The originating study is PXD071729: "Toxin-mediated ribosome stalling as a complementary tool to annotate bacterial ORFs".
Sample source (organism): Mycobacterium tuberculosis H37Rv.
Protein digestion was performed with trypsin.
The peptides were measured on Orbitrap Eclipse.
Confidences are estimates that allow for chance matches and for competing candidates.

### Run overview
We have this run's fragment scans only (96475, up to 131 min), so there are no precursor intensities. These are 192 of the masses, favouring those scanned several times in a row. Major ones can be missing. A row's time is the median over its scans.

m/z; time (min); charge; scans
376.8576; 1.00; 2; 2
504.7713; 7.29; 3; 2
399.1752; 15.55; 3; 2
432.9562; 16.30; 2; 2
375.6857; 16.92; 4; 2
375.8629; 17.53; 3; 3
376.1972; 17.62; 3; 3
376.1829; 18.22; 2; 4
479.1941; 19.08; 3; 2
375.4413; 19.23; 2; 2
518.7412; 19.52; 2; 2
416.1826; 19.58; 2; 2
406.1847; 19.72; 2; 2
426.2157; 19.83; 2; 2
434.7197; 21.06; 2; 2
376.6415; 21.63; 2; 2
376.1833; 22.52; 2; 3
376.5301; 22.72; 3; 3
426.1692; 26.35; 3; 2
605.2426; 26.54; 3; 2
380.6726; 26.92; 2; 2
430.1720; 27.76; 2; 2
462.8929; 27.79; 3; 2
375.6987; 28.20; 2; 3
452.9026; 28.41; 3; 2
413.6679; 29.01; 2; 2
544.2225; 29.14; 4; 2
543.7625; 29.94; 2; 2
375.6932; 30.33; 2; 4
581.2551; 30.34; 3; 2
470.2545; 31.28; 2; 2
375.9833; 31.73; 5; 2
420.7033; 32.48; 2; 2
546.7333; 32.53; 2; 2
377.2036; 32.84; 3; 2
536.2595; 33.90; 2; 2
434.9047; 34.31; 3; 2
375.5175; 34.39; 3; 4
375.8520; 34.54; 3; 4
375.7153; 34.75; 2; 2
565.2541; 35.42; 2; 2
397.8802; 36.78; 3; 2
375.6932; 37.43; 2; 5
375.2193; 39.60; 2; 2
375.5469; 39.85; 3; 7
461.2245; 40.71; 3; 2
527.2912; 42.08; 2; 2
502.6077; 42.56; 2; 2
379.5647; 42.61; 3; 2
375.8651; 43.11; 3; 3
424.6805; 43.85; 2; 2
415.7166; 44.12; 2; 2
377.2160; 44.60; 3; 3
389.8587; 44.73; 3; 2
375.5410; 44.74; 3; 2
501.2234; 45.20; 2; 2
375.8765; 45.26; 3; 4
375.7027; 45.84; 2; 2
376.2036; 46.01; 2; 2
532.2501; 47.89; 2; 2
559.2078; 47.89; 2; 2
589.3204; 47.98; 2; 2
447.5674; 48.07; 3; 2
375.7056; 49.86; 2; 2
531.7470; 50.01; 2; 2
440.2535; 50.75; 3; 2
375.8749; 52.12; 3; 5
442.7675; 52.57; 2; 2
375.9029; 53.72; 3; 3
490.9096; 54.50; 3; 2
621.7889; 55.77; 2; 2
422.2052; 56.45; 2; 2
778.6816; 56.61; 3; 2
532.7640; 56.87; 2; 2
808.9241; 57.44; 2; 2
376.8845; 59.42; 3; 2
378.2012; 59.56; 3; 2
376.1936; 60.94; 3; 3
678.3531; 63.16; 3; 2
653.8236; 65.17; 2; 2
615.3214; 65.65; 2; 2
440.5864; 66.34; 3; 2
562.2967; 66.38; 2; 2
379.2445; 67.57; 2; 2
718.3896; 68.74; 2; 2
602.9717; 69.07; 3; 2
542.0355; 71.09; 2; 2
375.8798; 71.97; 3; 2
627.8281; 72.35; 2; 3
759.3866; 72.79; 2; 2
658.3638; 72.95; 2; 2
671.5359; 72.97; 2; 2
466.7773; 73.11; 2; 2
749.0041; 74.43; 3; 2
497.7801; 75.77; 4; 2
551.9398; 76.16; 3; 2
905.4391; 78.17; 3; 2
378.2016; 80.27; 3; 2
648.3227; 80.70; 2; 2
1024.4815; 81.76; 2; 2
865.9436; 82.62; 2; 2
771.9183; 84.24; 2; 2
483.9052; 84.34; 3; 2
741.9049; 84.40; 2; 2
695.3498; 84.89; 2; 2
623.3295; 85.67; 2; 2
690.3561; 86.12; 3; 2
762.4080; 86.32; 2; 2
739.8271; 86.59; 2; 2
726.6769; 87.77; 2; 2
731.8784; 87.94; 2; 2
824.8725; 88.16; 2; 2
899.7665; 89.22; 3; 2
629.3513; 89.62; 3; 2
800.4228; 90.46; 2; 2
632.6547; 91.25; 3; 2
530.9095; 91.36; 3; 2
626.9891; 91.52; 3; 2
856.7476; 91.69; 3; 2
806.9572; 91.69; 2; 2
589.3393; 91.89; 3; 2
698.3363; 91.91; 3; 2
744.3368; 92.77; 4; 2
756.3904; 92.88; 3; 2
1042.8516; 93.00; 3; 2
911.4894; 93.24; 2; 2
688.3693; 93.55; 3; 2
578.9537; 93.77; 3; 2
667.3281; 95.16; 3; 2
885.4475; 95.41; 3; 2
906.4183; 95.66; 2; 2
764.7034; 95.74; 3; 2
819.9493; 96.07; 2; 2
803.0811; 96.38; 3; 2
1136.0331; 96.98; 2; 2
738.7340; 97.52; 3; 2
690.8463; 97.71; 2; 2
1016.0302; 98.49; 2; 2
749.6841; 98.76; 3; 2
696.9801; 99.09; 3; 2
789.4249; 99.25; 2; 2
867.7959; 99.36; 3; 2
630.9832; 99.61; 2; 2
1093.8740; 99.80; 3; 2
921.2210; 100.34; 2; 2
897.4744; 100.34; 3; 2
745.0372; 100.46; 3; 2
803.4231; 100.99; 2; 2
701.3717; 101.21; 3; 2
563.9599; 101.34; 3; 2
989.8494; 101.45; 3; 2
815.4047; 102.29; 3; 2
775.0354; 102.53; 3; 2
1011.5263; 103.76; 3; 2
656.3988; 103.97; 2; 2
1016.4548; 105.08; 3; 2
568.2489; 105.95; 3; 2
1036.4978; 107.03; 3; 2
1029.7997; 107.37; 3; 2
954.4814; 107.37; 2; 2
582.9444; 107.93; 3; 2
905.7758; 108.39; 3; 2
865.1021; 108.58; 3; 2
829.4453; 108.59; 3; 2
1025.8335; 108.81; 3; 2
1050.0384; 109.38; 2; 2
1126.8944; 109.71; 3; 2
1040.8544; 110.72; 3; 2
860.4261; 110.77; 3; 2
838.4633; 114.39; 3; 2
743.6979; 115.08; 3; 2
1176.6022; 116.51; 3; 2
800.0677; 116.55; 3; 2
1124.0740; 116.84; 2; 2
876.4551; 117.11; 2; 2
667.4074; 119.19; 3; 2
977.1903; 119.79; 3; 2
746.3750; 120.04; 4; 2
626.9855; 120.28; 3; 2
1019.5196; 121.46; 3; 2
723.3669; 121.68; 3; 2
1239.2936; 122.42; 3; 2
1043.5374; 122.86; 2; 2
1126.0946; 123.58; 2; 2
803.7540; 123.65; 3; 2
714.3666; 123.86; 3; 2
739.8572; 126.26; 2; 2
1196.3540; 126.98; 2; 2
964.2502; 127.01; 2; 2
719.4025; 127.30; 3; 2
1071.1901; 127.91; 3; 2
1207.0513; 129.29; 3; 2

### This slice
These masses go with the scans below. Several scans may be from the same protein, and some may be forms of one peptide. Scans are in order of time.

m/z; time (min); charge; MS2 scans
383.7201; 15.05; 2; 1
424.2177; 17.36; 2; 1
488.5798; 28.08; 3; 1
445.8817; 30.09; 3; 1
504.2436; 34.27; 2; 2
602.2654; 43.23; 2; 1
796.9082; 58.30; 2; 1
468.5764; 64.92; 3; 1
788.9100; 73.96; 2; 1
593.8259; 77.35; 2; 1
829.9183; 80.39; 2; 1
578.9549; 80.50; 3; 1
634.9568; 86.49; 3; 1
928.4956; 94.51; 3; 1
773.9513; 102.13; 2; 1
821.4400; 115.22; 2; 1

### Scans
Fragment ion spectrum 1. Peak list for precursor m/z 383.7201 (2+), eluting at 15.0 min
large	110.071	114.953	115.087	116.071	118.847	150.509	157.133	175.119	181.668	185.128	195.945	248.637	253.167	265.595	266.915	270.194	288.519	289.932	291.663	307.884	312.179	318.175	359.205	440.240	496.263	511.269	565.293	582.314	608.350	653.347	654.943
Likeliest peptide: LAAAQHR, 0.50; or IAAAQHR, 0.50
Leucine and isoleucine cannot be told apart here.
From: Peptidoglycan endopeptidase RipA (ripA, O53168) (or a close relative)
Annotation under the best match: 175.119: y1; 110.071: imm. H; 582.314: y5; 653.347: y6; 157.133: a2; 440.240: y3; 312.179: y2; 511.269: y4; 291.663: y5^2; 565.293: y5-NH3; 185.128: b2

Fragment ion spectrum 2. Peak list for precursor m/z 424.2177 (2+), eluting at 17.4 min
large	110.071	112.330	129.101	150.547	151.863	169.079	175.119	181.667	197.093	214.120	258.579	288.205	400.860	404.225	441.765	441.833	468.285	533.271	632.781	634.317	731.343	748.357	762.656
Likeliest peptide: VNTESAAR, 0.99
From: Peptidoglycan endopeptidase RipA (ripA, O53168)
Annotation: 404.225: y4; 634.317: y6; 748.357: y7; 175.119: y1; 731.343: y7-NH3; 214.120: b2; 533.271: y5; 197.093: b2-NH3

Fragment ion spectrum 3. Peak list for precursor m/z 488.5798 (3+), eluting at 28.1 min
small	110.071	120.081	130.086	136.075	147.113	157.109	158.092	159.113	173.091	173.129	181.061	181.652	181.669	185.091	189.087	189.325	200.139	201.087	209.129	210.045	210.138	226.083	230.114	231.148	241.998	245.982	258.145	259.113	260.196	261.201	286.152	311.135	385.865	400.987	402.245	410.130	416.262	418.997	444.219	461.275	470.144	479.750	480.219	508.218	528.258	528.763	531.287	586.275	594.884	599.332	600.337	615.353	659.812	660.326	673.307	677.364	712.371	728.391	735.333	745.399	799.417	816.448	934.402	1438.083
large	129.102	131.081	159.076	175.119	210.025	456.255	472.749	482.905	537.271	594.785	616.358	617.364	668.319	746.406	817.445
Likeliest peptide: KFDEQREEVQR, 0.99
From: Peptidoglycan endopeptidase RipA (ripA, O53168)
Annotation: 668.319: y10^2; 594.785: y9^2; 537.271: y8^2; 175.119: y1; 482.905: p-NH3^3; 472.749: y7^2; 659.812: y10-NH3^2; 660.326: y5; 120.081: imm. F; 799.417: y6-NH3; 402.245: y3; 586.275: y9-NH3^2; 528.763: y8-NH3^2; 531.287: y4; 528.258: y8-H2O^2; 158.092: y1-NH3; 286.152: y2-NH3; 157.109: y1-H2O

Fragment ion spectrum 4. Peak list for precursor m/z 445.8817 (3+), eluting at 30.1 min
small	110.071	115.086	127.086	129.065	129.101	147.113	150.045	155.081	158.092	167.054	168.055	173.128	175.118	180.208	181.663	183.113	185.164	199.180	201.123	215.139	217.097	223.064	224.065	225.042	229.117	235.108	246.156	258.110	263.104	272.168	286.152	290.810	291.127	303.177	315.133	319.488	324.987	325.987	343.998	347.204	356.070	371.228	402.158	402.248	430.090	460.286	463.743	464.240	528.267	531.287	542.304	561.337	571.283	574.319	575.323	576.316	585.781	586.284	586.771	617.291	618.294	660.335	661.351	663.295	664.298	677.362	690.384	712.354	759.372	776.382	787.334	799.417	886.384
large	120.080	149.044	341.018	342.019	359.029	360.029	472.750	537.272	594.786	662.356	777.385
Relative to scan 3, the neutral mass is about 128.09 Da lighter. Recurring here: that scan's y1, y3, y4, y5, y7^2, y8^2 and y9^2.
Likeliest peptide: FDEQREEVQR, 0.99
From: Peptidoglycan endopeptidase RipA (ripA, O53168)
Annotation: 594.786: y9^2; 120.080: imm. F; 537.272: y8^2; 472.750: y7^2; 175.118: y1; 528.267: y8-H2O^2; 235.108: a2; 464.240: y7-NH3^2; 586.284: y9-H2O^2+i; 660.335: y5; 531.287: y4; 787.334: b6-H2O; 402.248: y3; 158.092: y1-NH3; 585.781: y9-H2O^2; 799.417: y6-NH3; 303.177: y2; 463.743: y7-H2O^2; 263.104: b2; 286.152: y2-NH3
Another precursor seems to contribute: VLTGATATR (2+), giving 347.204: y3; 371.228: b4; 576.316: y6; 677.362: y7

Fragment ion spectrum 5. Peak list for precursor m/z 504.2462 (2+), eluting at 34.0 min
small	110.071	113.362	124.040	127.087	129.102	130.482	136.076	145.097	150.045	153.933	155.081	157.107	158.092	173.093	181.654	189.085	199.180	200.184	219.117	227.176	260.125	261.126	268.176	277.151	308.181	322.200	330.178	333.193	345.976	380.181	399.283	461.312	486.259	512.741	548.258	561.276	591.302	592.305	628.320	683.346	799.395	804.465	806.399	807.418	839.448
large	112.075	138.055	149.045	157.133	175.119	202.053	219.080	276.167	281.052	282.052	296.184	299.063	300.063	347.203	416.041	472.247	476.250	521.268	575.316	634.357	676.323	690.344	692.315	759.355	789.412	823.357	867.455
Likeliest peptide: AM[+15.9949]VDVETAR, 0.99
From: Peptidoglycan endopeptidase RipA (ripA, O53168)
Annotation: 789.412: y7; 690.344: y6; 575.316: y5; 472.247: p-CH4SO^2; 219.080: b2; 175.119: y1; 476.250: y4; 347.203: y3; 155.081: b2-CH4SO; 158.092: y1-NH3; 330.178: y3-NH3; 157.107: y1-H2O

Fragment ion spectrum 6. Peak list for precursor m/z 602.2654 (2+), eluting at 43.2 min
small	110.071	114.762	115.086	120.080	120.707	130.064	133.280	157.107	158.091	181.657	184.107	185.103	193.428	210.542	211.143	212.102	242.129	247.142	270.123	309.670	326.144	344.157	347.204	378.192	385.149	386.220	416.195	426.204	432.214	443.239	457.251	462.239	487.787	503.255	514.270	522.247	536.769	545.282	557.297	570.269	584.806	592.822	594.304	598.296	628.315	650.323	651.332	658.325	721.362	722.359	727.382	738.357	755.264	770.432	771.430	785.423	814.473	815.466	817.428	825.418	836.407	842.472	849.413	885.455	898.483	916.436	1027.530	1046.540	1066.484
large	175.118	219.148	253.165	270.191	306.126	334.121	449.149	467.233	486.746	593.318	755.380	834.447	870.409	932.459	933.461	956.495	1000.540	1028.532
Likeliest peptide: M[+15.9949]WDPGSGPAGGR, 0.99
From: Peptidoglycan endopeptidase RipA (ripA, O53168)
Annotation: 755.380: y9; 175.118: y1; 449.149: b3; 334.121: b2; 306.126: a2; 870.409: y10; 270.123: b2-CH4SO; 378.192: y9^2; 658.325: y8; 514.270: y6; 738.357: y9-NH3; 385.149: b3-CH4SO; 158.091: y1-NH3; 457.251: y5; 157.107: y1-H2O
Another precursor seems to contribute: LRPNAFAAGER (2+), giving 270.191: b2; 503.255: y5; 650.323: y6; 721.362: y7; 770.432: b7; 898.483: b9; 932.459: y9; 1027.530: b10

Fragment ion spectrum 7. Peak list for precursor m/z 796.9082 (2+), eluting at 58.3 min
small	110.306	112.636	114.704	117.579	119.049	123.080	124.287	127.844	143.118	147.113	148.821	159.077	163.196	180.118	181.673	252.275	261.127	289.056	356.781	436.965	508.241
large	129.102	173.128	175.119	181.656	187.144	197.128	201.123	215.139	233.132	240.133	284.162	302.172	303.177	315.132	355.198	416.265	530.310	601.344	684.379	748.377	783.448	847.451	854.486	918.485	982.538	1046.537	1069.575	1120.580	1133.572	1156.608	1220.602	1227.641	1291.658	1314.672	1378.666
Likeliest peptide: TLSASSQAVM[+15.9949]ANLQR, 0.99
From: Peptidoglycan endopeptidase RipA (ripA, O53168)
Annotation: 187.144: a2; 854.486: y8-CH4SO; 1156.608: y11-CH4SO; 748.377: y6; 847.451: y7; 918.485: y8; 1069.575: y10-CH4SO; 1133.572: y10; 1220.602: y11; 783.448: y7-CH4SO; 1314.672: y13-CH4SO; 684.379: y6-CH4SO; 215.139: b2; 601.344: y5; 284.162: b3-H2O; 1046.537: y9; 173.128: internal LS-CO; 175.119: y1; 1378.666: y13; 982.538: y9-CH4SO; 303.177: y2; 530.310: y4; 355.198: b4-H2O; 1227.641: y12-CH4SO; 201.123: internal LS; 416.265: y3; 302.172: b3; 1291.658: y12; 197.128: b2-H2O; 159.077: internal SA

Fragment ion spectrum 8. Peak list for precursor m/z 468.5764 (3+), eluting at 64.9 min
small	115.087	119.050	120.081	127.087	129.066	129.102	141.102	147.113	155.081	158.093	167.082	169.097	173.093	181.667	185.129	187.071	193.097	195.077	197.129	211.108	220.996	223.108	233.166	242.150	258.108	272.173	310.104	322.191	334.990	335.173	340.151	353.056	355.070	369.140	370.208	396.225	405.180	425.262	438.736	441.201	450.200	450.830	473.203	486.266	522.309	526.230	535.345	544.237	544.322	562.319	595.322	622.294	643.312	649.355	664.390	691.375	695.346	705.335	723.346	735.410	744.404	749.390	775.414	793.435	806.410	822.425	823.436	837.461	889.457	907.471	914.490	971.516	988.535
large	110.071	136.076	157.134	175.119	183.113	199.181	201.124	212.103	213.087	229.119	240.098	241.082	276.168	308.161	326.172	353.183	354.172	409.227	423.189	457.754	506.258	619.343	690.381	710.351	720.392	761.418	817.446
Likeliest peptide: ASQDAAVAALTETR, 0.90
From: Peptidoglycan endopeptidase RipA (ripA, O53168)
Annotation: 506.258: y4; 175.119: y1; 457.754: y9-NH3^2; 619.343: y5; 276.168: y2; 690.381: y6; 761.418: y7; 158.093: y1-NH3; 914.490: y9-NH3; 544.237: b6; 526.230: b6-H2O; 643.312: b7; 473.203: b5
Another precursor seems to contribute: AILDHQAGTVISYGPPASHHLR (5+), giving 185.129: b2; 425.262: y3; 649.355: y5; 720.392: y6; 817.446: y7; 907.471: b9; 971.516: y9

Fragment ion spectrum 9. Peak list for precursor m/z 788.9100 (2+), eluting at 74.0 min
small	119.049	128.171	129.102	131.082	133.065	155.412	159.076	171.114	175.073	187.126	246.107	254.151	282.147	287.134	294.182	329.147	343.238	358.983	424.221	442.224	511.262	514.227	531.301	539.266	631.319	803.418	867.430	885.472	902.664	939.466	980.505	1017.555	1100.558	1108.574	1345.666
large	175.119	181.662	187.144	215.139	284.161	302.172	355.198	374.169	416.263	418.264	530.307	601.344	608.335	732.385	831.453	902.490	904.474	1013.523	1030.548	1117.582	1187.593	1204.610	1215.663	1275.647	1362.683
Relative to scan 7, this peptide measures about 16.00 Da lighter. The peaks in common include that scan's b2, b3, y1, y3, y4 and y5. Shifted by that mass: that scan's y6 to 732.385, y7 to 831.453, y8 to 902.490, y9 to 1030.548, y10 to 1117.582.
Likeliest peptide: TLSASSQAVMANLQR, 0.99
From: Peptidoglycan endopeptidase RipA (ripA, O53168)
Annotation: 187.144: a2; 732.385: y6; 902.490: y8; 831.453: y7; 1204.610: y11; 1117.582: y10; 1362.683: y13; 1030.548: y9; 601.344: y5; 215.139: b2; 1275.647: y12; 284.161: b3-H2O; 530.307: y4; 175.119: y1; 302.172: b3; 355.198: b4-H2O; 416.263: y3; 1013.523: y9-NH3; 374.169: internal ASSQ; 1187.593: y11-NH3; 1100.558: y10-NH3; 159.076: internal SA; 171.114: internal AV; 1345.666: y13-NH3; 287.134: internal SQA; 885.472: y8-NH3; 131.082: internal SA-CO; 246.107: internal SAS; 175.073: internal SS

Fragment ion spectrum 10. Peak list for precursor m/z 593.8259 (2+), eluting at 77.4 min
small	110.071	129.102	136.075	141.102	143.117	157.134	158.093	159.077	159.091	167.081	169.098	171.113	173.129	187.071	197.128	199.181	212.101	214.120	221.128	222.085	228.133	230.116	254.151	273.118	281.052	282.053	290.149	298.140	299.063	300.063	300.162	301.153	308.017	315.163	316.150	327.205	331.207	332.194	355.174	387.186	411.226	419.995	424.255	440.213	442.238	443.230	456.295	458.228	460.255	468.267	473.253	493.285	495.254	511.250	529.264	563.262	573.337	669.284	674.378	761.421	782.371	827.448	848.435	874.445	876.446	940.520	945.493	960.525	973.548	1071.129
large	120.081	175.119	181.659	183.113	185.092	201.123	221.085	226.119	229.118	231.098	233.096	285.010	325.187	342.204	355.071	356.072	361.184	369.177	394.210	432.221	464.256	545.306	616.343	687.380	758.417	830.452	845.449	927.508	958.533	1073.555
Likeliest peptide: IDLSAAALAADR, 0.99
From: Thiamine-monophosphate kinase (thiL, P9WG71)
Annotation: 845.449: y9; 687.380: y7; 758.417: y8; 616.343: y6; 229.118: b2; 1073.555: y11; 958.533: y10; 175.119: y1; 201.123: a2; 545.306: y5; 432.221: y4; 361.184: y3; 342.204: b3; 230.116: internal SAA; 411.226: b4-H2O; 327.205: internal AAAL; 316.150: internal DLS; 301.153: internal SAAA; 940.520: y10-H2O; 298.140: internal DLS-H2O; 159.077: internal SA; 300.162: y6-NH3^2; 214.120: internal AAA; 158.093: y1-NH3; 273.118: y2-NH3; 387.186: internal DLSA; 290.149: y2; 212.101: internal SAA-H2O; 187.071: internal AD
Another precursor seems to contribute: EMPAWLQANK (2+), giving 332.194: y3; 460.255: y4; 573.337: y5; 830.452: y7; 927.508: y8

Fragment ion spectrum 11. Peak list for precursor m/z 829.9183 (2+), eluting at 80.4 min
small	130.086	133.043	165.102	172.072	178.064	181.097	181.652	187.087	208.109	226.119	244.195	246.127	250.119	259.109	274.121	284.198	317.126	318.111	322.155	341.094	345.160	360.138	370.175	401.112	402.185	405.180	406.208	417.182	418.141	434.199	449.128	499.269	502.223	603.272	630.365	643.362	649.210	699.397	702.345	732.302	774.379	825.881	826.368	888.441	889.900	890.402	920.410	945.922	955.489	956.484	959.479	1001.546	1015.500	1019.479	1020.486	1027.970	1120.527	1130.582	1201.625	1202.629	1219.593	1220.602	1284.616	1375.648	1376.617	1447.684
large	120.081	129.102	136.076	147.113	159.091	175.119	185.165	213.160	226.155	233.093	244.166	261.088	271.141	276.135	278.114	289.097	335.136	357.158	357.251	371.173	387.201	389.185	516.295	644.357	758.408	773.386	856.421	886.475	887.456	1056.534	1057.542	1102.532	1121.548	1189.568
Likeliest peptide: LVAWSSEGGQGAPPFR, 0.99
From: Peptidoglycan endopeptidase RipA (ripA, O53168)
Annotation: 159.091: imm. W; 516.295: y4; 120.081: imm. F; 1189.568: y12; 185.165: a2; 175.119: y1; 213.160: b2; 1102.532: y11; 644.357: y6; 773.386: b7; 499.269: y4-NH3; 1015.500: b10; 284.198: b3; 226.119: internal GAP; 1375.648: y13; 345.160: internal AWS
Another precursor seems to contribute: YNGVFQEC[+57.0215]C[+57.0215]QAEDKGAC[+57.0215]LLPK (3+), giving 147.113: y1; 244.166: y2; 278.114: b2; 335.136: b3; 357.251: y3; 630.365: y5; 1001.546: y9; 1201.625: y11

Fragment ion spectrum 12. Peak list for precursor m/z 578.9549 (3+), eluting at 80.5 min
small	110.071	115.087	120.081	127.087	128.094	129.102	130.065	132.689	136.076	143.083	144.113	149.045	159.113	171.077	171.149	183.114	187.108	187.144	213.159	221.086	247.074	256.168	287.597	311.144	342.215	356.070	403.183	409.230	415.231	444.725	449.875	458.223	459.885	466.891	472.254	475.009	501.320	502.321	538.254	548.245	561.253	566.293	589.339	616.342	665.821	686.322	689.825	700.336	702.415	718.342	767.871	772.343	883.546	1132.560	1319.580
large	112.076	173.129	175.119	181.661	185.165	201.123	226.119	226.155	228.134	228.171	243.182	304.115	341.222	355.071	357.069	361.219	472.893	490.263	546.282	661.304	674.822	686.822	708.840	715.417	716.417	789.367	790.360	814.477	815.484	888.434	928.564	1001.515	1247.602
Likeliest peptide: TVVSTDMLVQDSHFR, 0.99
From: Thiamine-monophosphate kinase (thiL, P9WG71)
Annotation: 173.129: a2; 888.434: y7; 789.367: y6; 201.123: b2; 1001.515: y8; 546.282: y4; 175.119: y1; 661.304: y5; 304.115: internal STD; 1247.602: y10; 674.822: y11^2; 718.342: y12^2; 665.821: y11-H2O^2; 120.081: imm. F; 1132.560: y9; 403.183: internal VSTD; 772.343: y6-NH3; 767.871: y13^2; 183.114: b2-H2O; 110.071: imm. H; 444.725: y7^2
Another precursor seems to contribute: GAVIVVDNVIR (2+), giving 228.134: b3; 341.222: b4; 501.320: y4; 616.342: y5; 715.417: y6; 814.477: y7

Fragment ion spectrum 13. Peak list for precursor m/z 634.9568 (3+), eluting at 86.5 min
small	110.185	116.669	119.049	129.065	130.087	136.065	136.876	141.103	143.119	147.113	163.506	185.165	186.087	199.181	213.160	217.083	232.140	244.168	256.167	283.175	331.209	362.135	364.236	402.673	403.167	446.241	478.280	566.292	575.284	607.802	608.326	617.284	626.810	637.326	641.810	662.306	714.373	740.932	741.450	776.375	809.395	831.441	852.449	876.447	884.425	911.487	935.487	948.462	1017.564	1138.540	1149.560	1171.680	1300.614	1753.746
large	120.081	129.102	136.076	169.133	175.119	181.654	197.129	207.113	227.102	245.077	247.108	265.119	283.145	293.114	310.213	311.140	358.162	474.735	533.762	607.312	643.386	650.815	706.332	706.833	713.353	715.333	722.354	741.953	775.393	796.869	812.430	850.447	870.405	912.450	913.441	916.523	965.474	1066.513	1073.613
Likeliest peptide: YFYESFTDKDEFVGR, 0.99
From: Possible transcriptional regulatory protein (Possibly TetR-family) (Rv0275c, L7N6A2)
Annotation: 136.076: imm. Y; 283.145: a2; 796.869: y13^2; 120.081: imm. F; 650.815: y11^2; 715.333: y12^2; 1066.513: y9; 607.312: y5; 245.077: internal DE; 311.140: b2; 870.405: y14^2; 965.474: y8; 722.354: y6; 265.119: internal YE-CO; 706.833: y12-NH3^2; 850.447: y7; 706.332: y12-H2O^2; 533.762: y9^2; 175.119: y1; 293.114: internal YE; 1300.614: y11; 331.209: y3; 478.280: y4; 232.140: y2; 641.810: y11-H2O^2; 217.083: internal ES

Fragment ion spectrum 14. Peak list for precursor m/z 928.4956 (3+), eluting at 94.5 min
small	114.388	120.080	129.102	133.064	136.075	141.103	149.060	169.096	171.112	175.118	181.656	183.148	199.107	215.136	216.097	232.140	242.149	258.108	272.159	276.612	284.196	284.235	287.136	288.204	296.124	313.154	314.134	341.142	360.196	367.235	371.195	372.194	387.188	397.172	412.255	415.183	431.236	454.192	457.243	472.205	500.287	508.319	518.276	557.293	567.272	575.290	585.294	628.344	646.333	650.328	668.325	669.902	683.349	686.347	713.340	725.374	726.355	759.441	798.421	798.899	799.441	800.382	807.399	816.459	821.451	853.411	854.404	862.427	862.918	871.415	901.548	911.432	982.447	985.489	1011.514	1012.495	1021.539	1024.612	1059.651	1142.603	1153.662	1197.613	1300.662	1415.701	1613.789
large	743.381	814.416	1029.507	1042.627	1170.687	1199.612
Likeliest peptide: KFLEQLGILQPTDTGITNAPAGSAQGR, 0.99
From: Peptidoglycan endopeptidase RipA (ripA, O53168)
Annotation: 743.381: y8; 1029.507: y11; 1170.687: b10; 814.416: y9; 1042.627: b9; 1199.612: y13; 759.441: b6; 372.194: y8^2; 816.459: b7; 314.134: internal PTD; 575.290: y6; 1142.603: y12; 807.399: y17^2; 472.205: internal PTDTG; 646.333: y7; 1300.662: y14; 415.183: internal PTDT; 242.149: internal QL; 1153.662: b10-NH3; 726.355: y8-NH3; 175.118: y1; 862.918: y18-NH3^2; 862.427: y18-H2O^2; 287.136: internal TNA; 216.097: internal TN; 431.236: y4; 120.080: imm. F; 232.140: y2; 1415.701: y15; 296.124: internal PTD-H2O; 199.107: internal PT; 725.374: y8-H2O; 1613.789: y17; 412.255: internal QLGI; 1024.612: b9-H2O; 799.441: b7-NH3; 284.196: internal LGI; 360.196: y3; 821.451: b15^2; 911.432: y10-NH3; 500.287: b4-H2O; 387.188: internal DTGI; 313.154: internal PAGS; 272.159: internal TGI; 628.344: b5-H2O; 371.195: internal LEQ; 171.112: internal LG; 258.108: internal EQ; 169.096: internal AP; 141.103: internal AP-CO

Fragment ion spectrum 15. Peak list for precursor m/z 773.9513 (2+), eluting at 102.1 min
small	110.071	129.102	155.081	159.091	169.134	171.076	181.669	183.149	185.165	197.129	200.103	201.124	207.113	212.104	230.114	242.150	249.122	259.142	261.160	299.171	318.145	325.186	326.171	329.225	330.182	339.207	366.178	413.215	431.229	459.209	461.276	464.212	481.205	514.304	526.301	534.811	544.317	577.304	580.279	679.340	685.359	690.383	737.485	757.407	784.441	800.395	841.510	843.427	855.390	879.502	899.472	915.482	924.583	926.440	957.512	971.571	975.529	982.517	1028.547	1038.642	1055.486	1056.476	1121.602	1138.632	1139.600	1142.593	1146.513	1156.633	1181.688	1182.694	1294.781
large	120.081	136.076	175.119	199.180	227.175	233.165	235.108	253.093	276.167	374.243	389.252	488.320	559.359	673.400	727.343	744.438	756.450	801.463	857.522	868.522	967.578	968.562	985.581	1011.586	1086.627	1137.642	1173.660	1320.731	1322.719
Likeliest peptide: LLFSTQLANAVITR, 0.99
From: Possible transcriptional regulatory protein (Possibly TetR-family) (Rv0275c, L7N6A2)
Annotation: 744.438: y7; 857.522: y8; 1173.660: y11; 199.180: a2; 985.581: y9; 227.175: b2; 673.400: y6; 1086.627: y10; 120.081: imm. F; 1320.731: y12; 175.119: y1; 389.252: y3; 276.167: y2; 559.359: y5; 968.562: y9-NH3; 488.320: y4; 233.165: internal LF-CO; 374.243: b3; 235.108: internal FS; 967.578: y9-H2O; 534.811: y10-H2O^2; 1156.633: y11-NH3; 230.114: internal TQ; 261.160: internal LF; 242.150: internal QL; 207.113: internal FS-CO; 690.383: b6; 464.212: internal FSTQ; 544.317: b5-H2O; 212.104: internal TQ-H2O; 259.142: y2-NH3; 461.276: b4; 299.171: internal LAN

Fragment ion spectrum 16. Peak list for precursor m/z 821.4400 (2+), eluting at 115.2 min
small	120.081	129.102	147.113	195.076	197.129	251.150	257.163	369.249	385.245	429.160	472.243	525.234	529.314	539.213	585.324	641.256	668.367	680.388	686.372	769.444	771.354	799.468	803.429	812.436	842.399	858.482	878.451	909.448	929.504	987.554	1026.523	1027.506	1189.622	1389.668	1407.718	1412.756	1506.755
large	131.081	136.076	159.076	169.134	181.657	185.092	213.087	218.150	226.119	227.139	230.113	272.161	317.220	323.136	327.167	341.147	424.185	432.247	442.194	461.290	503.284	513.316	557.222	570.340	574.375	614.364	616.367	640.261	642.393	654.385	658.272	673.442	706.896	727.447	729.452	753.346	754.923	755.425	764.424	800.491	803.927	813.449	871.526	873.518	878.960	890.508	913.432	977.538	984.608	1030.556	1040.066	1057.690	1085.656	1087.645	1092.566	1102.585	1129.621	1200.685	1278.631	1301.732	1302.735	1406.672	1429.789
Likeliest peptide: DPQTDTIAALIADVAK, 0.99
From: Peptidoglycan endopeptidase RipA (ripA, O53168)
Annotation: 871.526: y9; 1302.735: y13+i; 1200.685: y12; 1301.732: y13; 800.491: y8; 1085.656: y11; 503.284: y5; 442.194: b4; 984.608: y10; 185.092: a2; 616.367: y6; 341.147: b3; 729.452: y7; 226.119: internal PQ; 213.087: b2; 432.247: y4; 557.222: b5; 640.261: b6-H2O; 658.272: b6; 753.346: b7-H2O; 218.150: y2; 230.113: internal QT; 424.185: b4-H2O; 317.220: y3; 913.432: b9; 755.425: y15-H2O^2+i; 327.167: internal PQT; 323.136: b3-H2O; 1429.789: y14; 754.923: y15-H2O^2; 1407.718: b14-NH3; 771.354: b7; 1026.523: b10; 812.436: p-H2O^2; 842.399: b8; 369.249: internal IAAL; 1412.756: y14-NH3; 129.102: y1-H2O; 195.076: b2-H2O; 539.213: b5-H2O; 147.113: y1

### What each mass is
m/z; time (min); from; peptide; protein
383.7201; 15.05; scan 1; LAAAQHR (I or L uncertain); ripA (or a close relative)
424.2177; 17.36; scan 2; VNTESAAR; ripA
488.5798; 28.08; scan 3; KFDEQREEVQR; ripA
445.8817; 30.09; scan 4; FDEQREEVQR; ripA
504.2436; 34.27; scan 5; AM[+15.9949]VDVETAR; ripA
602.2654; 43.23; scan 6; M[+15.9949]WDPGSGPAGGR; ripA
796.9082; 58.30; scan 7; TLSASSQAVM[+15.9949]ANLQR; ripA
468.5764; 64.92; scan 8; ASQDAAVAALTETR; ripA
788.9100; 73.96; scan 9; TLSASSQAVMANLQR; ripA
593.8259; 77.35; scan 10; IDLSAAALAADR; thiL
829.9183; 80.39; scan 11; LVAWSSEGGQGAPPFR; ripA
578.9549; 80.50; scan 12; TVVSTDMLVQDSHFR; thiL
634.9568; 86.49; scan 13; YFYESFTDKDEFVGR; Possible transcriptional regulatory protein (Possibly TetR-family) (L7N6A2)
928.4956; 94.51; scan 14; KFLEQLGILQPTDTGITNAPAGSAQGR; ripA
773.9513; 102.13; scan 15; LLFSTQLANAVITR; Possible transcriptional regulatory protein (Possibly TetR-family) (L7N6A2)
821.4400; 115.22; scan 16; DPQTDTIAALIADVAK; ripA

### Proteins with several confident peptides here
- Scans 1, 2, 3, 4, 5, 6, 7, 8, 9, 11, 14 and 16: 11 peptides of Peptidoglycan endopeptidase RipA (ripA, O53168). These scans cover residues 40-55, 77-85, 109-115, 150-164, 170-177, 192-205, 207-217, 234-261 and 307-333 of its 472 residues. 1 of the peptides could also come from a close relative.
- Scans 10 and 12: 2 peptides of Thiamine-monophosphate kinase (thiL, P9WG71). These scans cover residues 55-69 and 244-255 of its 333 residues.
- Scans 13 and 15: 2 peptides of Possible transcriptional regulatory protein (Possibly TetR-family) (Rv0275c, L7N6A2). These scans cover residues 57-71 and 117-130 of its 241 residues.